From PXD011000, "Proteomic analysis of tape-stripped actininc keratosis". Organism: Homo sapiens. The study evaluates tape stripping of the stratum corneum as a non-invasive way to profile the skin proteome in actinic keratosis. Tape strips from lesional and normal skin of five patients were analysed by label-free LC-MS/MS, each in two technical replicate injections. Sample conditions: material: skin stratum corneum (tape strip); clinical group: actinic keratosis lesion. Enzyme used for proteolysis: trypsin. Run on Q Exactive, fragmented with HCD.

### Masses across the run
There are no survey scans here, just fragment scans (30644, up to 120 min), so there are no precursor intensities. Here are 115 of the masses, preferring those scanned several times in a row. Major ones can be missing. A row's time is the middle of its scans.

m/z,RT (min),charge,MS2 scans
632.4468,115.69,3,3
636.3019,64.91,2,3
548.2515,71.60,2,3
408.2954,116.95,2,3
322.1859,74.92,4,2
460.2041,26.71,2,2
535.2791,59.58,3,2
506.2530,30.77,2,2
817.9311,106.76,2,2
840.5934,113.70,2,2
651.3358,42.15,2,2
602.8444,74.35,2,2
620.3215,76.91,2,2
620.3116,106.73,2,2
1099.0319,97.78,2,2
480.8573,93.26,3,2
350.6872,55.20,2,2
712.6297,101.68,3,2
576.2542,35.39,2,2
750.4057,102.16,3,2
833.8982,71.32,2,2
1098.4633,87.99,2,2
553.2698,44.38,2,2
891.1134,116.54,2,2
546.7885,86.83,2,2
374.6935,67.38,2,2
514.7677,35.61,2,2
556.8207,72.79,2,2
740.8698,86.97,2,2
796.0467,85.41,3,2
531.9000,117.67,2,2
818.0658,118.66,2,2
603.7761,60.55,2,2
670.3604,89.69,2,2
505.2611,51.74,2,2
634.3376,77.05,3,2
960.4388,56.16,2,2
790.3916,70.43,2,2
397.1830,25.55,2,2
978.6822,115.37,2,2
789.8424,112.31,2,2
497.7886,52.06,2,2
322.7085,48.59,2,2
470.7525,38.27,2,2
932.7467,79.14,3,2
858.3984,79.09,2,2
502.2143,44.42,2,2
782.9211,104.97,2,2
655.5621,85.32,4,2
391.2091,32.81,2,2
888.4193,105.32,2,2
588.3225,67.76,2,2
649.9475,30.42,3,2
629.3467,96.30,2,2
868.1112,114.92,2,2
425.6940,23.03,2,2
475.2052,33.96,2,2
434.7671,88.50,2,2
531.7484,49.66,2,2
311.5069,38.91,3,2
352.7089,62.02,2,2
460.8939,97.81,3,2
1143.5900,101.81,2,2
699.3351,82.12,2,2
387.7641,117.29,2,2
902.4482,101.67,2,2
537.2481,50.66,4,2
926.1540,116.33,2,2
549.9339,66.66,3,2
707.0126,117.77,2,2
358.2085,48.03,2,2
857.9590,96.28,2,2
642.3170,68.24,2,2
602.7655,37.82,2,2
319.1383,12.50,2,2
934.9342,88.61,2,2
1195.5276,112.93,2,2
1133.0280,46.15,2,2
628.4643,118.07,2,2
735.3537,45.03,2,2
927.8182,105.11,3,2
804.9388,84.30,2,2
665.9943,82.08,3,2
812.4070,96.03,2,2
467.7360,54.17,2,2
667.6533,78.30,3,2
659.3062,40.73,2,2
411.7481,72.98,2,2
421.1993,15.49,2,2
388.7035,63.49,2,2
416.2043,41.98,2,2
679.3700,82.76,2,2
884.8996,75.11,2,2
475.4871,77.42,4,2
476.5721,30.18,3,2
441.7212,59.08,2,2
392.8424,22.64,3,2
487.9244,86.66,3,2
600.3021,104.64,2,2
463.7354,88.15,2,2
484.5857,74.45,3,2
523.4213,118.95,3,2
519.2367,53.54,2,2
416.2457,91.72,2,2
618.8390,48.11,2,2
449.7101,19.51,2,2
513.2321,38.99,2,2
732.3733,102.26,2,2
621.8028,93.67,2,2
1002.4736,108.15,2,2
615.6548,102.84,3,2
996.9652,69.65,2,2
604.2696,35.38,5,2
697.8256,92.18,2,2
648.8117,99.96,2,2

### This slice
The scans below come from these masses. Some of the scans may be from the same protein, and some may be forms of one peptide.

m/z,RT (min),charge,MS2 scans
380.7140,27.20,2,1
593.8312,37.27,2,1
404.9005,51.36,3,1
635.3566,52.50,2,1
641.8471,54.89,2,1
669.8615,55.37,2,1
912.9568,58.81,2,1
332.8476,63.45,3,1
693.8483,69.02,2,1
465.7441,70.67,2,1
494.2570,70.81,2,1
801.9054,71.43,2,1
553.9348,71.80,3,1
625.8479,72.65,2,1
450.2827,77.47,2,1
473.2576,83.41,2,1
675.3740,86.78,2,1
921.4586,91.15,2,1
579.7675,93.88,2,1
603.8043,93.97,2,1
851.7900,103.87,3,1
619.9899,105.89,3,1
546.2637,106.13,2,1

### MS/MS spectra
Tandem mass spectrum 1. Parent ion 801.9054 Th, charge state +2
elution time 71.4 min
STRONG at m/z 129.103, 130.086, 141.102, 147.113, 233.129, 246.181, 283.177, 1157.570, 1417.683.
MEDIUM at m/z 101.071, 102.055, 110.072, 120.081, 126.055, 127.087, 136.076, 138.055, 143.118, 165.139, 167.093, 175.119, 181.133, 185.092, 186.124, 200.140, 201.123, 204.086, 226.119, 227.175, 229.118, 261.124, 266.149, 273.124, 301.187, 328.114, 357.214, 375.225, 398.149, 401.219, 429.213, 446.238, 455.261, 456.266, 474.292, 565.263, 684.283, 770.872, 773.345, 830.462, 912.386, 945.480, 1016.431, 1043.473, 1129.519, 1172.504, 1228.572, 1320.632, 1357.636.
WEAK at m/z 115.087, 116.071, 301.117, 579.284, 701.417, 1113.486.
Ion assignments:
102.055	E immonium
129.103	y1-H2O
130.086	y1-NH3
136.076	Y immonium
147.113	y1
186.124	b1
201.123	int VE-CO
229.118	int VE
233.129	int PY-CO
246.181	y2
261.124	int PY
266.149	b2-NH3
283.177	b2
328.114	int PDD
357.214	y3-H2O
375.225	y3
429.213	b3-NH3
446.238	b3
474.292	y4
565.263	b9²⁺
579.284	y10²⁺
684.283	int PDDENL
701.417	y6
773.345	b6
830.462	y7
945.480	y8
1016.431	b8
1129.519	b9
1157.570	y10
1320.632	y11
1357.636	b11
1417.683	y12
Possible identities: {"[Carbamidomethyl]-KPYPDDENLVEVK": "likely, 80%", "K[Carbamidomethyl]PYPDDENLVEVK": "long shot, 10%"}
Too few site-determining ions to place the modification firmly.
Source protein: Puromycin-sensitive aminopeptidase (NPEPPS, P55786) (or a close relative)

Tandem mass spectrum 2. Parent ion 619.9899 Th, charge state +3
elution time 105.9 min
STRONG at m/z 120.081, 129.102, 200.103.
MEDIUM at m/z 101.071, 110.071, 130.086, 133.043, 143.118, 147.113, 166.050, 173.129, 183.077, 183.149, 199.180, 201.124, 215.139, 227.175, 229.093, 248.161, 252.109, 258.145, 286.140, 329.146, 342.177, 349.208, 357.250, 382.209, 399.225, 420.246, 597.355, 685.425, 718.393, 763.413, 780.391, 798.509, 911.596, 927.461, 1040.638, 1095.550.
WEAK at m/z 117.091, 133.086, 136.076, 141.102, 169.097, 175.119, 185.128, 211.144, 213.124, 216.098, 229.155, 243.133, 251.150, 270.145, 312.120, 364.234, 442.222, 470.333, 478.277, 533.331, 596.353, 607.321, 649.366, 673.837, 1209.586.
Ion assignments:
110.071	H immonium
120.081	F immonium
129.102	a1
130.086	y1-NH3
133.043	C(cam) immonium
141.102	int PA-CO
147.113	y1
169.097	int PA
173.129	int SL-CO
185.128	int LA
199.180	int LL-CO
201.124	int SL
215.139	int EL-CO
227.175	int LL
243.133	int EL
248.161	y2
251.150	int LH
252.109	int HN
258.145	a2
286.140	b2
349.208	y3
364.234	int LLH
382.209	b6²⁺
399.225	b3
420.246	y4
478.277	int LLHN
533.331	y5
649.366	b5
763.413	b6
780.391	y7
927.461	y8
1095.550	y10
1209.586	y11
Possible identities: {"[Carbamidomethyl]-VELLHNPAFC[Carbamidomethyl]SLATTK": "likely, 70%"}
Source protein: Complement C3 (C3, P01024), if the peptide is right

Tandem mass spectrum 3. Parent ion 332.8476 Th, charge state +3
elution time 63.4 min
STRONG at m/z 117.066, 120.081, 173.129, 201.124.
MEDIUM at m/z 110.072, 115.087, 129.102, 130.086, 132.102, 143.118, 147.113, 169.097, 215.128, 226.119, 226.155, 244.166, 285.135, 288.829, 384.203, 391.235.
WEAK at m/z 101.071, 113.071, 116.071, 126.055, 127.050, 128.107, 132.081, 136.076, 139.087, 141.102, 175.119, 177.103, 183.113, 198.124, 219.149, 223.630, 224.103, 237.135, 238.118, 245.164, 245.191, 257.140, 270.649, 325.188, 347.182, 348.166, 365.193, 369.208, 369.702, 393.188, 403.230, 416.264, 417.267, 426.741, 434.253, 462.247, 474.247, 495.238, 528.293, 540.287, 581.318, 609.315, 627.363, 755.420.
Ion assignments:
101.071	Q immonium
110.072	H immonium
117.066	a1
120.081	F immonium
129.102	y1-H2O
130.086	y1-NH3
147.113	y1
224.103	b2-H2O
226.155	y2-H2O
244.166	y2
325.188	int PQV
365.193	int QVH
369.702	y6-NH3²⁺
384.203	int VHF
391.235	y3
426.741	y7²⁺
462.247	int PQVH
528.293	y4
609.315	int PQVHF
627.363	y5
755.420	y6
Possible identities: {"[Carbamidomethyl]-SPQVHFPK": "very likely, 90%"}
Source protein: Kallikrein-5 (KLK5, Q9Y337)

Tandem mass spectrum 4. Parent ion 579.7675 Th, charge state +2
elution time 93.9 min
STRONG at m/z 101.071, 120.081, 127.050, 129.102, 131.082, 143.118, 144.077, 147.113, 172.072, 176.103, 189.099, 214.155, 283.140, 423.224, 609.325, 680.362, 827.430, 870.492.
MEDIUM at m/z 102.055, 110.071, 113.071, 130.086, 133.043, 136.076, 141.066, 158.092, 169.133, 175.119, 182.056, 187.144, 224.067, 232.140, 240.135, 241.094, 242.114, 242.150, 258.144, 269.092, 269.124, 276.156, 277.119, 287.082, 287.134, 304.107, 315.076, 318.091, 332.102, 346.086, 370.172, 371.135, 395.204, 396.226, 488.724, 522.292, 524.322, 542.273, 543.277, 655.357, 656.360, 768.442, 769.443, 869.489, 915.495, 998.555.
Ion assignments:
102.055	E immonium
120.081	F immonium
129.102	y1-H2O
130.086	y1-NH3
133.043	C(cam) immonium
144.077	a1
147.113	y1
172.072	b1
258.144	y2-H2O
276.156	y2
304.107	a2
315.076	b2-NH3
332.102	b2
423.224	y3
522.292	y4
609.325	y5
680.362	y6
827.430	y7
Possible identities: {"[Carbamidomethyl]-NC[Carbamidomethyl]FASVFEK": "very likely, 90%"}
Source protein: Actin-related protein 2/3 complex subunit 2 (ARPC2, O15144)

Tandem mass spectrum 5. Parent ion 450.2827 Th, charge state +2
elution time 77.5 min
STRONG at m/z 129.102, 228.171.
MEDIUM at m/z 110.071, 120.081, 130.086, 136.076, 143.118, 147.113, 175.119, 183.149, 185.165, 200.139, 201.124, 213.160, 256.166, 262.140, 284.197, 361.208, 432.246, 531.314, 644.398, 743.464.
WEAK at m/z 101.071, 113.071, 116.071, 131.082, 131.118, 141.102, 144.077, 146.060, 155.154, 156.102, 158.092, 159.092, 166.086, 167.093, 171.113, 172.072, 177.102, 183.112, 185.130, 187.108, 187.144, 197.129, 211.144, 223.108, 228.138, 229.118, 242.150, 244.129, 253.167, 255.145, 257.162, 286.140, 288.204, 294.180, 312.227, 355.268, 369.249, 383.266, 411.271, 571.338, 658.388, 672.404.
Ion assignments:
129.102	a1
130.086	y1-NH3
143.118	int VA-CO
147.113	y1
171.113	int VA
185.165	int VL-CO
213.160	int VL
228.171	a2
244.129	y2-H2O
256.166	b2
262.140	y2
284.197	int LVA
286.140	int AVD
312.227	int VLV
361.208	y3
369.249	b3
383.266	int VLVA
432.246	y4
531.314	y5
644.398	y6
743.464	y7
Possible identities: {"[Carbamidomethyl]-VVLVAVDK": "very likely, 85%"}
Source protein: Complement C3 (C3, P01024)

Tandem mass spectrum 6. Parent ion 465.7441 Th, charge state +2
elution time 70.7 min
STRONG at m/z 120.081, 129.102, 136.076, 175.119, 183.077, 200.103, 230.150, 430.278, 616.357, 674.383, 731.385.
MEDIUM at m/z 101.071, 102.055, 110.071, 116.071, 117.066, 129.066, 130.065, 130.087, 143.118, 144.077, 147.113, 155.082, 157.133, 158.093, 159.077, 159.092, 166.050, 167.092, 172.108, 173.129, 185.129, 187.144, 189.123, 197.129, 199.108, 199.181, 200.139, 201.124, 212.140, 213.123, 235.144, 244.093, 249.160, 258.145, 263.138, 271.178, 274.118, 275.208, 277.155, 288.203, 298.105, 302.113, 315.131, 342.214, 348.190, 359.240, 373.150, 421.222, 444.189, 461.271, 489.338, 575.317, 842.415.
Ion assignments:
101.071	Q immonium
157.133	int AI-CO
158.093	y1-NH3
159.092	W immonium
172.108	a2
175.119	y1
183.077	b2-NH3
185.129	int AI
200.103	b2
244.093	int QD
271.178	y2-NH3
274.118	int DW-CO
288.203	y2
298.105	b3-NH3
302.113	int DW
315.131	b3
342.214	y3-NH3
359.240	y3
373.150	int DWA
421.222	y7-H2O²⁺
430.278	y4
444.189	int DWAA
616.357	y5
731.385	y6
842.415	y7-NH3
Possible identities: {"AQDWAAIR": "near certain, 99%"}
Source protein: Deoxyribonuclease-1-like 2 (DNASE1L2, Q92874)

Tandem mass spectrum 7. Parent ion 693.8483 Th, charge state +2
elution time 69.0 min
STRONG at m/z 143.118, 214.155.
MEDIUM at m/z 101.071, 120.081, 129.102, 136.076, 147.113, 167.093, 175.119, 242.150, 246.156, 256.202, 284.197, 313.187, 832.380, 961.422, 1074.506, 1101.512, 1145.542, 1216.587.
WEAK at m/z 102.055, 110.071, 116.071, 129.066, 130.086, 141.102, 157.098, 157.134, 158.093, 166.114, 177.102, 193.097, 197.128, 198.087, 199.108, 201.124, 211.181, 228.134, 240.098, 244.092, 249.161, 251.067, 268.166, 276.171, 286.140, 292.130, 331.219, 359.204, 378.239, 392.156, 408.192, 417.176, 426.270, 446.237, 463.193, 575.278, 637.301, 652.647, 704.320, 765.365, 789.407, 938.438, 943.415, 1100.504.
Ion assignments:
101.071	Q immonium
102.055	E immonium
143.118	a1
158.093	y1-NH3
175.119	y1
214.155	a2
242.150	b2
246.156	y2
313.187	b3
426.270	b4
446.237	y4
575.278	y5
704.320	y6
832.380	y7
943.415	y8-H2O
961.422	y8
1074.506	y9
1145.542	y10
1216.587	y11
Possible identities: {"[Carbamidomethyl]-LAALEQEEAEAR": "likely, 70%"}
Source protein: Periplakin (PPL, O60437), if the peptide is right

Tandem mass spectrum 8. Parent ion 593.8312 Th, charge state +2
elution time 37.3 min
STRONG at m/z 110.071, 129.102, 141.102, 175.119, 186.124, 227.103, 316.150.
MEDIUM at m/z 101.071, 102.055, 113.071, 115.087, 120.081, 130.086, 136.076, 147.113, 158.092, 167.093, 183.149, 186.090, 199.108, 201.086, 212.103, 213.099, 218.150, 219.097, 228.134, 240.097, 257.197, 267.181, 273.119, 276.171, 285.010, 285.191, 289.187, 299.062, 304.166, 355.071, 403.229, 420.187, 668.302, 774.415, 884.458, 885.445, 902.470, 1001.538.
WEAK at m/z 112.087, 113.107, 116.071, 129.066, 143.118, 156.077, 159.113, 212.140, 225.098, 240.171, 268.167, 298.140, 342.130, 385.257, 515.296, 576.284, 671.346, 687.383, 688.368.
Ion assignments:
101.071	Q immonium
129.102	y1-H2O
130.086	y1-NH3
147.113	y1
186.124	b1
218.150	y2
257.197	a2
267.181	b2-H2O
268.167	b2-NH3
273.119	int QSG
285.191	b2
289.187	y3
385.257	a3
403.229	y4
671.346	b6
687.383	y7
774.415	y8
884.458	y9-H2O
885.445	y9-NH3
902.470	y9
1001.538	y10
Possible identities: {"[Carbamidomethyl]-KVQSGNINAAK": "very likely, 85%", "K[Carbamidomethyl]VQSGNINAAK": "long shot, 5%"}
Too few site-determining ions to place the modification firmly.
Source protein: T-complex protein 1 subunit gamma (CCT3, P49368)

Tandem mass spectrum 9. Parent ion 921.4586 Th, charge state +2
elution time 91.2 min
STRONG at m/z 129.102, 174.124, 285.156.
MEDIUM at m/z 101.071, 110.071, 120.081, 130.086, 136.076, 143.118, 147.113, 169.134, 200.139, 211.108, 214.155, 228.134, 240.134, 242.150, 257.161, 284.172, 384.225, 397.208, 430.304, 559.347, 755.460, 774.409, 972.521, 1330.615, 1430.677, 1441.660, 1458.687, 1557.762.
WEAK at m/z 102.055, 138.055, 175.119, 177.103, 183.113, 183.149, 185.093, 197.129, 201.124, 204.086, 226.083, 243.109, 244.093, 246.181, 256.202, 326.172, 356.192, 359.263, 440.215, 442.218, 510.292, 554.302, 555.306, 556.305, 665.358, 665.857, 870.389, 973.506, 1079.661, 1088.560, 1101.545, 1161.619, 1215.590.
Ion assignments:
101.071	Q immonium
102.055	E immonium
129.102	a1
130.086	y1-NH3
147.113	y1
169.134	int PV-CO
197.129	int PV
200.139	int QV-CO
228.134	int QV
244.093	int QD
246.181	y2
257.161	a2
285.156	b2
326.172	int PVE
356.192	int QVQ
359.263	y3
384.225	b3
397.208	int PVEA
430.304	y4
510.292	int PVEAL
559.347	y5
755.460	y7
870.389	b7
972.521	y9
1101.545	y10
1215.590	y11
1330.615	y12
1441.660	y13-NH3
1458.687	y13
1557.762	y14
Possible identities: {"[Carbamidomethyl]-VQVQDNEGC[Carbamidomethyl]PVEALVK": "likely, 70%"}
Source protein: Filamin-A (FLNA, P21333), if the peptide is right

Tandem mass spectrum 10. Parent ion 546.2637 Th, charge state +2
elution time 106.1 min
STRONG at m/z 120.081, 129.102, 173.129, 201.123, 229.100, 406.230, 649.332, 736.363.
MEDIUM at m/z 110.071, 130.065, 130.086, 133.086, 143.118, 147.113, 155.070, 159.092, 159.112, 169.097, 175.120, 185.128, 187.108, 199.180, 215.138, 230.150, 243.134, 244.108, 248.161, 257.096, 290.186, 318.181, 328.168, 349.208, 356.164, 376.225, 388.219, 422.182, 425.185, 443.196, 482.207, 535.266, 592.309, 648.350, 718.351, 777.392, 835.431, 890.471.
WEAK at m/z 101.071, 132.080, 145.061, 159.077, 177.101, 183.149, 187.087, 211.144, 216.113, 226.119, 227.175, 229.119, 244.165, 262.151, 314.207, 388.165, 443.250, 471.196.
Ion assignments:
129.102	y1-H2O
130.086	y1-NH3
145.061	int SG
147.113	y1
159.077	int GT
159.092	W immonium
159.112	int VS-CO
169.097	int VS-H2O
187.108	int VS
216.113	int GW-CO
229.100	a2
230.150	y2-H2O
244.108	int GW
248.161	y2
257.096	b2
328.168	a3
349.208	y3
356.164	b3
388.165	int SGWG
388.219	y4-H2O
406.230	y4
425.185	b4-H2O
443.196	b4
482.207	b5-H2O
592.309	y5
649.332	y6
718.351	y7-H2O
736.363	y7
835.431	y8
Possible identities: {"C[Pyro-carbamidomethyl]LVSGWGTTK": "likely, 75%"}
Source protein: Kallikrein-5 (KLK5, Q9Y337), if the peptide is right

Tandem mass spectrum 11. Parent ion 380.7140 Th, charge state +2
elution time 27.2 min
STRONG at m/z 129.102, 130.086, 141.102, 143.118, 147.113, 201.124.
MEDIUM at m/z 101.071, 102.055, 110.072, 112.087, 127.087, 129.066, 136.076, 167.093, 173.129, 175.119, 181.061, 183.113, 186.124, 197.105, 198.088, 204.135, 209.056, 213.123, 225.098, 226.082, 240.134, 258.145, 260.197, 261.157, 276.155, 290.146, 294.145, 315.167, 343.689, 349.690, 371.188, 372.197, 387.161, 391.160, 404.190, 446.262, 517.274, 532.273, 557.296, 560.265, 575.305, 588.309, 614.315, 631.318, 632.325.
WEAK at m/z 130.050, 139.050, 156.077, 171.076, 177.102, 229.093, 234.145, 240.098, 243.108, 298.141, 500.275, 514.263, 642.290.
Ion assignments:
102.055	a1
129.102	y1-H2O
130.086	y1-NH3
147.113	y1
186.124	y2-H2O
204.135	y2
240.134	b2-H2O
258.145	b2
298.141	b3-NH3
315.167	b3
372.197	precursor-NH3²⁺
446.262	y4
557.296	b5
614.315	b6
Possible identities: {"EKGLEGK": "likely, 70%"}
Source protein: Histone-lysine N-methyltransferase 2D (KMT2D, O14686), if the peptide is right

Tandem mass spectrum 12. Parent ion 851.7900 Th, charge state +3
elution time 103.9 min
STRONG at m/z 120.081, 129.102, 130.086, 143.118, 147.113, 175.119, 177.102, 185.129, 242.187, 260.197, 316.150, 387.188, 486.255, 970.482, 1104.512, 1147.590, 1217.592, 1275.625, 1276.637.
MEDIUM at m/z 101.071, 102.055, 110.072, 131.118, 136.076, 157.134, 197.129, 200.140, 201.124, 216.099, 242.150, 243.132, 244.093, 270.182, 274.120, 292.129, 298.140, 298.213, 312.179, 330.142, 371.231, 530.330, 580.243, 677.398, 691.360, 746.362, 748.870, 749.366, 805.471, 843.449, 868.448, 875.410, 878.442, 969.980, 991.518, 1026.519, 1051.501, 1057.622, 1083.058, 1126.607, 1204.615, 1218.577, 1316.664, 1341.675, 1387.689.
Ion assignments:
102.055	E immonium
129.102	y1-H2O
130.086	y1-NH3
143.118	a1
147.113	y1
216.099	int GTG
242.150	int AGL
242.187	a2
260.197	y2
270.182	b2
371.231	y3-H2O
691.360	b11²⁺
748.870	b12²⁺
749.366	b12²⁺ M+1
843.449	y16²⁺
868.448	b7
969.980	b18²⁺
970.482	b18²⁺ M+1
1026.519	b19²⁺
1057.622	y11
1083.058	b20²⁺
1147.590	b21²⁺
Possible identities: {"[Carbamidomethyl]-IVSRPEELREDDVGTGAGLLEIK": "long shot, 30%"}
Source protein: T-complex protein 1 subunit gamma (CCT3, P49368), if the peptide is right

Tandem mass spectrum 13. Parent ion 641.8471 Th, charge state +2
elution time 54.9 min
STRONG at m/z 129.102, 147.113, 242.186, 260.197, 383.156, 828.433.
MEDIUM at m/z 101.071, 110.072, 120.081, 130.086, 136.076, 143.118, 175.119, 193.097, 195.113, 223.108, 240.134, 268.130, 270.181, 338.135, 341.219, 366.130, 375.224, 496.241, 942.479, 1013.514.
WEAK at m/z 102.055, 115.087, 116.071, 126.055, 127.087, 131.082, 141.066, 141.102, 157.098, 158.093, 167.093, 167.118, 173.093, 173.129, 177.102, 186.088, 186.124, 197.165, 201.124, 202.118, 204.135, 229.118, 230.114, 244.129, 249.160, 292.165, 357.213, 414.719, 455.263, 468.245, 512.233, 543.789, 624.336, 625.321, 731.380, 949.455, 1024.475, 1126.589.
Ion assignments:
101.071	Q immonium
129.102	a1
157.098	b1
158.093	y1-NH3
175.119	y1
242.186	a2
270.181	b2
341.219	b3
414.719	y8²⁺
455.263	b4
731.380	y7
828.433	y8
942.479	y9
1013.514	y10
1126.589	y11
Possible identities: {"[Carbamidomethyl]-VLANPGNSQVAR": "very likely, 90%"}
Source protein: Importin subunit beta-1 (KPNB1, Q14974)

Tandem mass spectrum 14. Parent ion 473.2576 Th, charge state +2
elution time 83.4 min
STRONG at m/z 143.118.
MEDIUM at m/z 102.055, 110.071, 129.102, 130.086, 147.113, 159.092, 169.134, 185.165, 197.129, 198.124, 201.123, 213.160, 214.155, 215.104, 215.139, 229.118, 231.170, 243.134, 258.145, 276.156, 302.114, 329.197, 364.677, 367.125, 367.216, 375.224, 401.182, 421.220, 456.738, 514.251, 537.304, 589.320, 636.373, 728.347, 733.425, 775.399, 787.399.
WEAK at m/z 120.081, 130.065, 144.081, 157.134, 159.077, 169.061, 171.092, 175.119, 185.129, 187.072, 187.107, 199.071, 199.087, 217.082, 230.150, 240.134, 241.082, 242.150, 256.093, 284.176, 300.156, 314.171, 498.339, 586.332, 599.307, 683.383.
Ion assignments:
102.055	E immonium
129.102	y1-H2O
130.086	y1-NH3
143.118	a1
147.113	y1
159.092	W immonium
258.145	y2-H2O
276.156	y2
314.171	int DVV
329.197	a2
375.224	y3
401.182	int WDV
589.320	y5
775.399	y6
Possible identities: {"[Carbamidomethyl]-IWDVVEK": "very likely, 90%"}
Source protein: Complement C3 (C3, P01024)

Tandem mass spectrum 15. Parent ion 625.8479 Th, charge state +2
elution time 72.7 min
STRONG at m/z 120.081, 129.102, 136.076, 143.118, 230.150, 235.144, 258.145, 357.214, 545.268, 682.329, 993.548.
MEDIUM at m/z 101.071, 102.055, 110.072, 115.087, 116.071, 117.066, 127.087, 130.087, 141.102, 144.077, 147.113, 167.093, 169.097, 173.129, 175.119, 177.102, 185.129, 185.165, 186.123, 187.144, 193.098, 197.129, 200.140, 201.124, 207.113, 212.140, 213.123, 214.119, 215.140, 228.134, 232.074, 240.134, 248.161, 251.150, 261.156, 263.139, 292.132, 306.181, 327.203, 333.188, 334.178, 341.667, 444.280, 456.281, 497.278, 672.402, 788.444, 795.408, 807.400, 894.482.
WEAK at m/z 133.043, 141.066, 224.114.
Ion assignments:
110.072	H immonium
117.066	a1
175.119	y1
230.150	a2
240.134	b2-H2O
251.150	int IH
258.145	b2
333.188	y3
341.667	y6²⁺
357.214	b3
456.281	b4
497.278	y9²⁺
545.268	y5
682.329	y6
795.408	y7
894.482	y8
993.548	y9
Possible identities: {"[Carbamidomethyl]-SIVVIHPDTGR": "likely, 65%"}
Source protein: Periplakin (PPL, O60437), if the peptide is right

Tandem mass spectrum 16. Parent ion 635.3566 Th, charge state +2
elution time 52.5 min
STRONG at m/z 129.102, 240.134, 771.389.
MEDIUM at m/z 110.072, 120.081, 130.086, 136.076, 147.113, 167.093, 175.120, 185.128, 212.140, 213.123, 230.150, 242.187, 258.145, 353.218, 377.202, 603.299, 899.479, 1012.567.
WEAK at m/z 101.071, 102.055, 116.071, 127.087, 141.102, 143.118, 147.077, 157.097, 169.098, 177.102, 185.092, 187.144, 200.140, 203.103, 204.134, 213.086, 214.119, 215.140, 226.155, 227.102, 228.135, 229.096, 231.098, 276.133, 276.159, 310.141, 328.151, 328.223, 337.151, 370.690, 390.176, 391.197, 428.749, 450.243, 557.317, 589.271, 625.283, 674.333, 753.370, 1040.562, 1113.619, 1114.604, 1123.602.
Ion assignments:
102.055	E immonium
129.102	a1
130.086	y1-NH3
141.102	int PA-CO
147.113	y1
157.097	b1
169.098	int PA
187.144	int TI-CO
203.103	int ET-CO
213.086	int ET-H2O
215.140	int TI
226.155	int KP
227.102	int PE
230.150	a2
231.098	int ET
240.134	b2-H2O
242.187	int IK
258.145	b2
276.159	y2
310.141	int PET-H2O
328.151	int PET
353.218	b3-H2O
377.202	y3
450.243	y8²⁺
557.317	y10²⁺
603.299	y5
625.283	int PAPETE
674.333	y6
753.370	y7-H2O
771.389	y7
899.479	y8
1012.567	y9
1113.619	y10
1123.602	b10
Possible identities: {"[Carbamidomethyl]-VTIKPAPETEK": "very likely, 90%"}
Source protein: Complement C3 (C3, P01024)

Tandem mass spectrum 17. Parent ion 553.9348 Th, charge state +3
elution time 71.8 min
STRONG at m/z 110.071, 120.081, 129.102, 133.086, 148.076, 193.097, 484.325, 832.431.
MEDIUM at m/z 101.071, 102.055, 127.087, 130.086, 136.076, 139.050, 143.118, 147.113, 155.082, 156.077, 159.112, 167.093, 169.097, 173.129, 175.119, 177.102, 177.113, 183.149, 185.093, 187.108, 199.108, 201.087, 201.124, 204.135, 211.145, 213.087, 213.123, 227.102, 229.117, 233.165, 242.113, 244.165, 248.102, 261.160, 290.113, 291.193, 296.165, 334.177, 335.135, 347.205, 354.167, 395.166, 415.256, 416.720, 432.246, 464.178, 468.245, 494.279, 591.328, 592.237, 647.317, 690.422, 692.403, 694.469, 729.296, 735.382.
Ion assignments:
101.071	Q immonium
102.055	E immonium
110.071	H immonium
120.081	F immonium
127.087	int PG-CO
136.076	Y immonium
155.082	int PG
175.119	y1
185.093	int SP
193.097	a1
242.113	int PGS
296.165	y5²⁺
335.135	b2
347.205	y3
395.166	int EQH
416.720	y8²⁺
464.178	b3
494.279	y4
591.328	y5
592.237	b4
729.296	b5
735.382	y7
832.431	y8
Possible identities: {"[Carbamidomethyl]-YNEQHVPGSPFTAR": "likely, 75%"}
Source protein: Filamin-A (FLNA, P21333), if the peptide is right

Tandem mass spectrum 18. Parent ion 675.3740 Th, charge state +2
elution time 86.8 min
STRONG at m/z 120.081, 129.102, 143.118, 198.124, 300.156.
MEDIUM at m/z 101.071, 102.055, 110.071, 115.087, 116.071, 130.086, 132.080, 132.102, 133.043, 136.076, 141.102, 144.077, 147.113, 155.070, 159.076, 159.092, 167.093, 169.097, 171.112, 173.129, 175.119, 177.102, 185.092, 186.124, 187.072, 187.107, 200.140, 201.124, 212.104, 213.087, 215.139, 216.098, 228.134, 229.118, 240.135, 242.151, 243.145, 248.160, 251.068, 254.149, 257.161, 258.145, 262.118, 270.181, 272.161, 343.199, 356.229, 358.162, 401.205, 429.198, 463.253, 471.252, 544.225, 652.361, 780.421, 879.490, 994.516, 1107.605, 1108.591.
Ion assignments:
101.071	Q immonium
120.081	F immonium
129.102	y1-H2O
130.086	y1-NH3
147.113	y1
240.135	int SGL-H2O
243.145	b2
248.160	y2
254.149	int GLT-H2O
258.145	int SGL
272.161	int GLT
356.229	b3
471.252	b4
652.361	y6
780.421	y7
879.490	y8
994.516	y9
1107.605	y10
Possible identities: {"[Carbamidomethyl]-GKLDVQFSGLTK": "likely, 70%"}
Source protein: Filamin-A (FLNA, P21333), if the peptide is right

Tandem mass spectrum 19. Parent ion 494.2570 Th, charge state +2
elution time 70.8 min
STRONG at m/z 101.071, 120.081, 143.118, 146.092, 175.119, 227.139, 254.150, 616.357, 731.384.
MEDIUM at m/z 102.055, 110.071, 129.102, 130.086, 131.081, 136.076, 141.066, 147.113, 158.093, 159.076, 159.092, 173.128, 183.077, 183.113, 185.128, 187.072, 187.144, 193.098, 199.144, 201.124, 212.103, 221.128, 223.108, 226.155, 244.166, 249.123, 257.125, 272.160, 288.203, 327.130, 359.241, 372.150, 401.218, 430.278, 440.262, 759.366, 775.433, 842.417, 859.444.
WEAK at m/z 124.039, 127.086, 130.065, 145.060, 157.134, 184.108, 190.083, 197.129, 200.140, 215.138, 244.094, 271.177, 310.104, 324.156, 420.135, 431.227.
Compared with scan 6, this peptide measures about 57.03 Da heavier. Recurring here: that scan's y1, y2, y3, y4, y5 and y6. Shifted by that mass: that scan's b2 to 257.125, b3 to 372.150.
Ion assignments:
101.071	a1
158.093	y1-NH3
159.092	W immonium
175.119	y1
257.125	b2
271.177	y2-NH3
288.203	y2
359.241	y3
372.150	b3
430.278	y4
616.357	y5
731.384	y6
842.417	y7-NH3
859.444	y7
Possible identities: {"[Carbamidomethyl]-AQDWAAIR": "very likely, 90%"}
Source protein: Deoxyribonuclease-1-like 2 (DNASE1L2, Q92874)

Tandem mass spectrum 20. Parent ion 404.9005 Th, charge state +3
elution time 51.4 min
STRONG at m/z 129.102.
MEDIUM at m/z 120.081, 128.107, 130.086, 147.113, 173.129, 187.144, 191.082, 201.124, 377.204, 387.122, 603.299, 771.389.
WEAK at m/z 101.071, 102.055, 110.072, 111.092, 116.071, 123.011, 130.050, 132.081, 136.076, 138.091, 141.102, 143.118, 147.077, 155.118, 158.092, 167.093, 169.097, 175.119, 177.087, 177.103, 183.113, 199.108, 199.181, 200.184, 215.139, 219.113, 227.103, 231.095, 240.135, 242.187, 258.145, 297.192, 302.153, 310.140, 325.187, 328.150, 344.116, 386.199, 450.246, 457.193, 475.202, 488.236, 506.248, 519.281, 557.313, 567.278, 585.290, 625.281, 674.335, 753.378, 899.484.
Compared with scan 16, this peptide measures about 57.02 Da lighter. Recurring here: that scan's y1, y3, y5, y6, y7, y8, y8²⁺ and y10²⁺. Moved by the same mass: that scan's b2 to 201.124.
Ion assignments:
102.055	E immonium
129.102	y1-H2O
130.086	y1-NH3
147.113	y1
173.129	a2
183.113	b2-H2O
201.124	b2
258.145	y2-H2O
297.192	int KPA
302.153	y5²⁺
310.140	int PET-H2O
328.150	int PET
377.204	y3
386.199	y7²⁺
450.246	y8²⁺
457.193	int PETE
488.236	y4-H2O
506.248	y4
557.313	y10²⁺
585.290	y5-H2O
603.299	y5
625.281	int PAPETE
674.335	y6
753.378	y7-H2O
771.389	y7
899.484	y8
Possible identities: {"VTIKPAPETEK": "near certain, 99%"}
Source protein: Complement C3 (C3, P01024)

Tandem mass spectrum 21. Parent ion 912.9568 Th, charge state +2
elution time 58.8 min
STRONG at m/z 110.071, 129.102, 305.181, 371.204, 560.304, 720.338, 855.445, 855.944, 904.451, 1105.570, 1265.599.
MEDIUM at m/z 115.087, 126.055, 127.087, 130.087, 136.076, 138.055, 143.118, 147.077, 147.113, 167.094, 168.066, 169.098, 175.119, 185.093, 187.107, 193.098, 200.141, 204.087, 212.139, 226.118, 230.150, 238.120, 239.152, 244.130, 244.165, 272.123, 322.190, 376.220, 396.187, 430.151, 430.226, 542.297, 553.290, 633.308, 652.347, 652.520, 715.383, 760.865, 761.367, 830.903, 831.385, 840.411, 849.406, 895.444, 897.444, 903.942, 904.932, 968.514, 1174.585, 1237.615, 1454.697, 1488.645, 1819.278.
Ion assignments:
110.071	H immonium
129.102	y1-H2O
130.087	y1-NH3
147.113	y1
185.093	int PS
187.107	a2
230.150	y2-H2O
305.181	y3
371.204	b3
376.220	y4
542.297	y6-H2O
553.290	b10²⁺
560.304	y6
633.308	b11²⁺
720.338	y7
760.865	b14²⁺
761.367	b14²⁺ M+1
830.903	b16-H2O²⁺
831.385	b16-NH3²⁺
855.445	y16²⁺
855.944	y16²⁺ M+1
903.942	precursor-H2O²⁺
904.451	precursor-NH3²⁺
968.514	b9
1105.570	b10
1237.615	a11
1265.599	b11
1454.697	y14
Possible identities: {"DVRPINVSSHC[Carbamidomethyl]PSAGTK": "near certain, 99%"}
Source protein: Kallikrein-5 (KLK5, Q9Y337)

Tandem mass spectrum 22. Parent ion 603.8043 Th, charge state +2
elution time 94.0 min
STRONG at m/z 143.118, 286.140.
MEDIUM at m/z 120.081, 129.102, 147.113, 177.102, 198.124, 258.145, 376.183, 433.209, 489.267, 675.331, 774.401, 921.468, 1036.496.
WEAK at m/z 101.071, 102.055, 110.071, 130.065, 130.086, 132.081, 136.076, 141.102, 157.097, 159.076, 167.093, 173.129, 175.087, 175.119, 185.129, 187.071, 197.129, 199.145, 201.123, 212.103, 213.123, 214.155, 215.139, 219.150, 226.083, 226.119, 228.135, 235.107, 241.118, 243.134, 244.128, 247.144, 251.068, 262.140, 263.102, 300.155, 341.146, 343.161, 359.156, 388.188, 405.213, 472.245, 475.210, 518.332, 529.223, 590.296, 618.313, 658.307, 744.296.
Ion assignments:
102.055	E immonium
120.081	F immonium
129.102	y1-H2O
130.086	y1-NH3
143.118	a1
147.113	y1
157.097	int VG
159.076	int GE-CO
187.071	int GE
215.139	int EL-CO
219.150	int FV-CO
228.135	int LN
235.107	int DF-CO
243.134	int EL
244.128	y2-H2O
247.144	int FV
258.145	a2
262.140	y2
263.102	int DF
286.140	b2
300.155	int GEL
343.161	int LND
359.156	y3-NH3
376.183	y3
405.213	a3
433.209	b3
472.245	y4-NH3
489.267	y4
618.313	y5
658.307	y6-NH3
675.331	y6
774.401	y7
921.468	y8
1036.496	y9
Possible identities: {"[Carbamidomethyl]-IDFVGELNDK": "very likely, 85%"}
Source protein: Puromycin-sensitive aminopeptidase (NPEPPS, P55786) (or a close relative)

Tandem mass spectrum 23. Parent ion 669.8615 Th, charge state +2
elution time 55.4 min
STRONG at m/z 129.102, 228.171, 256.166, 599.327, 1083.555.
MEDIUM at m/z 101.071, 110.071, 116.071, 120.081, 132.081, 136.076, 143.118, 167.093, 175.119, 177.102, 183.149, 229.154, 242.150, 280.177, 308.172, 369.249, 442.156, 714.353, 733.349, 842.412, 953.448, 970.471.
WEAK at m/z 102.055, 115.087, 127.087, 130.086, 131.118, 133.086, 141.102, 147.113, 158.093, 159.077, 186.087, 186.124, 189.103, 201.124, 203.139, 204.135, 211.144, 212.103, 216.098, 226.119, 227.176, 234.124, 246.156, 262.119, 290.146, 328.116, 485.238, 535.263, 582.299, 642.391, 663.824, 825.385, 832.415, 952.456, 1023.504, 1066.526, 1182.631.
Ion assignments:
101.071	Q immonium
129.102	a1
158.093	y1-NH3
175.119	y1
226.119	int PQ
228.171	a2
242.150	int LQ
246.156	y2
256.166	b2
369.249	b3
485.238	int LQQD
582.299	y5-NH3
599.327	y5
714.353	y6
825.385	y7-NH3
842.412	y7
952.456	y8-H2O
953.448	y8-NH3
970.471	y8
1066.526	y9-NH3
1083.555	y9
1182.631	y10
Possible identities: {"[Carbamidomethyl]-VVLQQDPQQAR": "very likely, 85%"}
Source protein: Periplakin (PPL, O60437)

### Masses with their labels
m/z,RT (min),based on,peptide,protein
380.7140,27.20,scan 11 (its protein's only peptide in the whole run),EKGLEGK (uncertain),"KMT2D, if the peptide is right (rests on one peptide)"
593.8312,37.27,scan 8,[Carbamidomethyl]-KVQSGNINAAK (site uncertain),CCT3
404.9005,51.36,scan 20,VTIKPAPETEK,C3
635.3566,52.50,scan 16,[Carbamidomethyl]-VTIKPAPETEK,C3
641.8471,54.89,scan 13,[Carbamidomethyl]-VLANPGNSQVAR,KPNB1
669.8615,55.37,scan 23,[Carbamidomethyl]-VVLQQDPQQAR,PPL
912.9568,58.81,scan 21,DVRPINVSSHC[Carbamidomethyl]PSAGTK,KLK5
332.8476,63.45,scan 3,[Carbamidomethyl]-SPQVHFPK,KLK5
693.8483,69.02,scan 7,[Carbamidomethyl]-LAALEQEEAEAR (uncertain),"PPL, if the peptide is right"
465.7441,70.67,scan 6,AQDWAAIR,DNASE1L2
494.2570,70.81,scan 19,[Carbamidomethyl]-AQDWAAIR,DNASE1L2
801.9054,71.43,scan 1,[Carbamidomethyl]-KPYPDDENLVEVK (site uncertain),NPEPPS (or a close relative)
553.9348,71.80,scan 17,[Carbamidomethyl]-YNEQHVPGSPFTAR (uncertain),"FLNA, if the peptide is right"
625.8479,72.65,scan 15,[Carbamidomethyl]-SIVVIHPDTGR (uncertain),"PPL, if the peptide is right"
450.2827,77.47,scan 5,[Carbamidomethyl]-VVLVAVDK,C3
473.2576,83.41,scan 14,[Carbamidomethyl]-IWDVVEK,C3
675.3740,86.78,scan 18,[Carbamidomethyl]-GKLDVQFSGLTK (uncertain),"FLNA, if the peptide is right"
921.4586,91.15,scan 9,[Carbamidomethyl]-VQVQDNEGC[Carbamidomethyl]PVEALVK (uncertain),"FLNA, if the peptide is right"
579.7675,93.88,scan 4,[Carbamidomethyl]-NC[Carbamidomethyl]FASVFEK,ARPC2
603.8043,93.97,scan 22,[Carbamidomethyl]-IDFVGELNDK,NPEPPS (or a close relative)
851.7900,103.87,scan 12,[Carbamidomethyl]-IVSRPEELREDDVGTGAGLLEIK (only a guess),"CCT3, if the peptide is right"
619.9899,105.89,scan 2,[Carbamidomethyl]-VELLHNPAFC[Carbamidomethyl]SLATTK (uncertain),"C3, if the peptide is right"
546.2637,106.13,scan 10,C[Pyro-carbamidomethyl]LVSGWGTTK (uncertain),"KLK5, if the peptide is right"

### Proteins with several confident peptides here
- Scans 1 and 22: 2 peptides of Puromycin-sensitive aminopeptidase (NPEPPS, P55786). These scans cover residues 146-155 and 222-234 of its 919 residues. Each could also come from a close relative.
- Scans 3 and 21: 2 peptides of Kallikrein-5 (KLK5, Q9Y337). These scans cover residues 168-184 and 195-202 of its 293 residues. Scan 10 may belong here too.
- Scans 5, 14, 16 and 20: 3 peptides of Complement C3 (C3, P01024). These scans cover residues 593-600, 616-622 and 1365-1375 of its 1663 residues. Scan 2 may belong here too.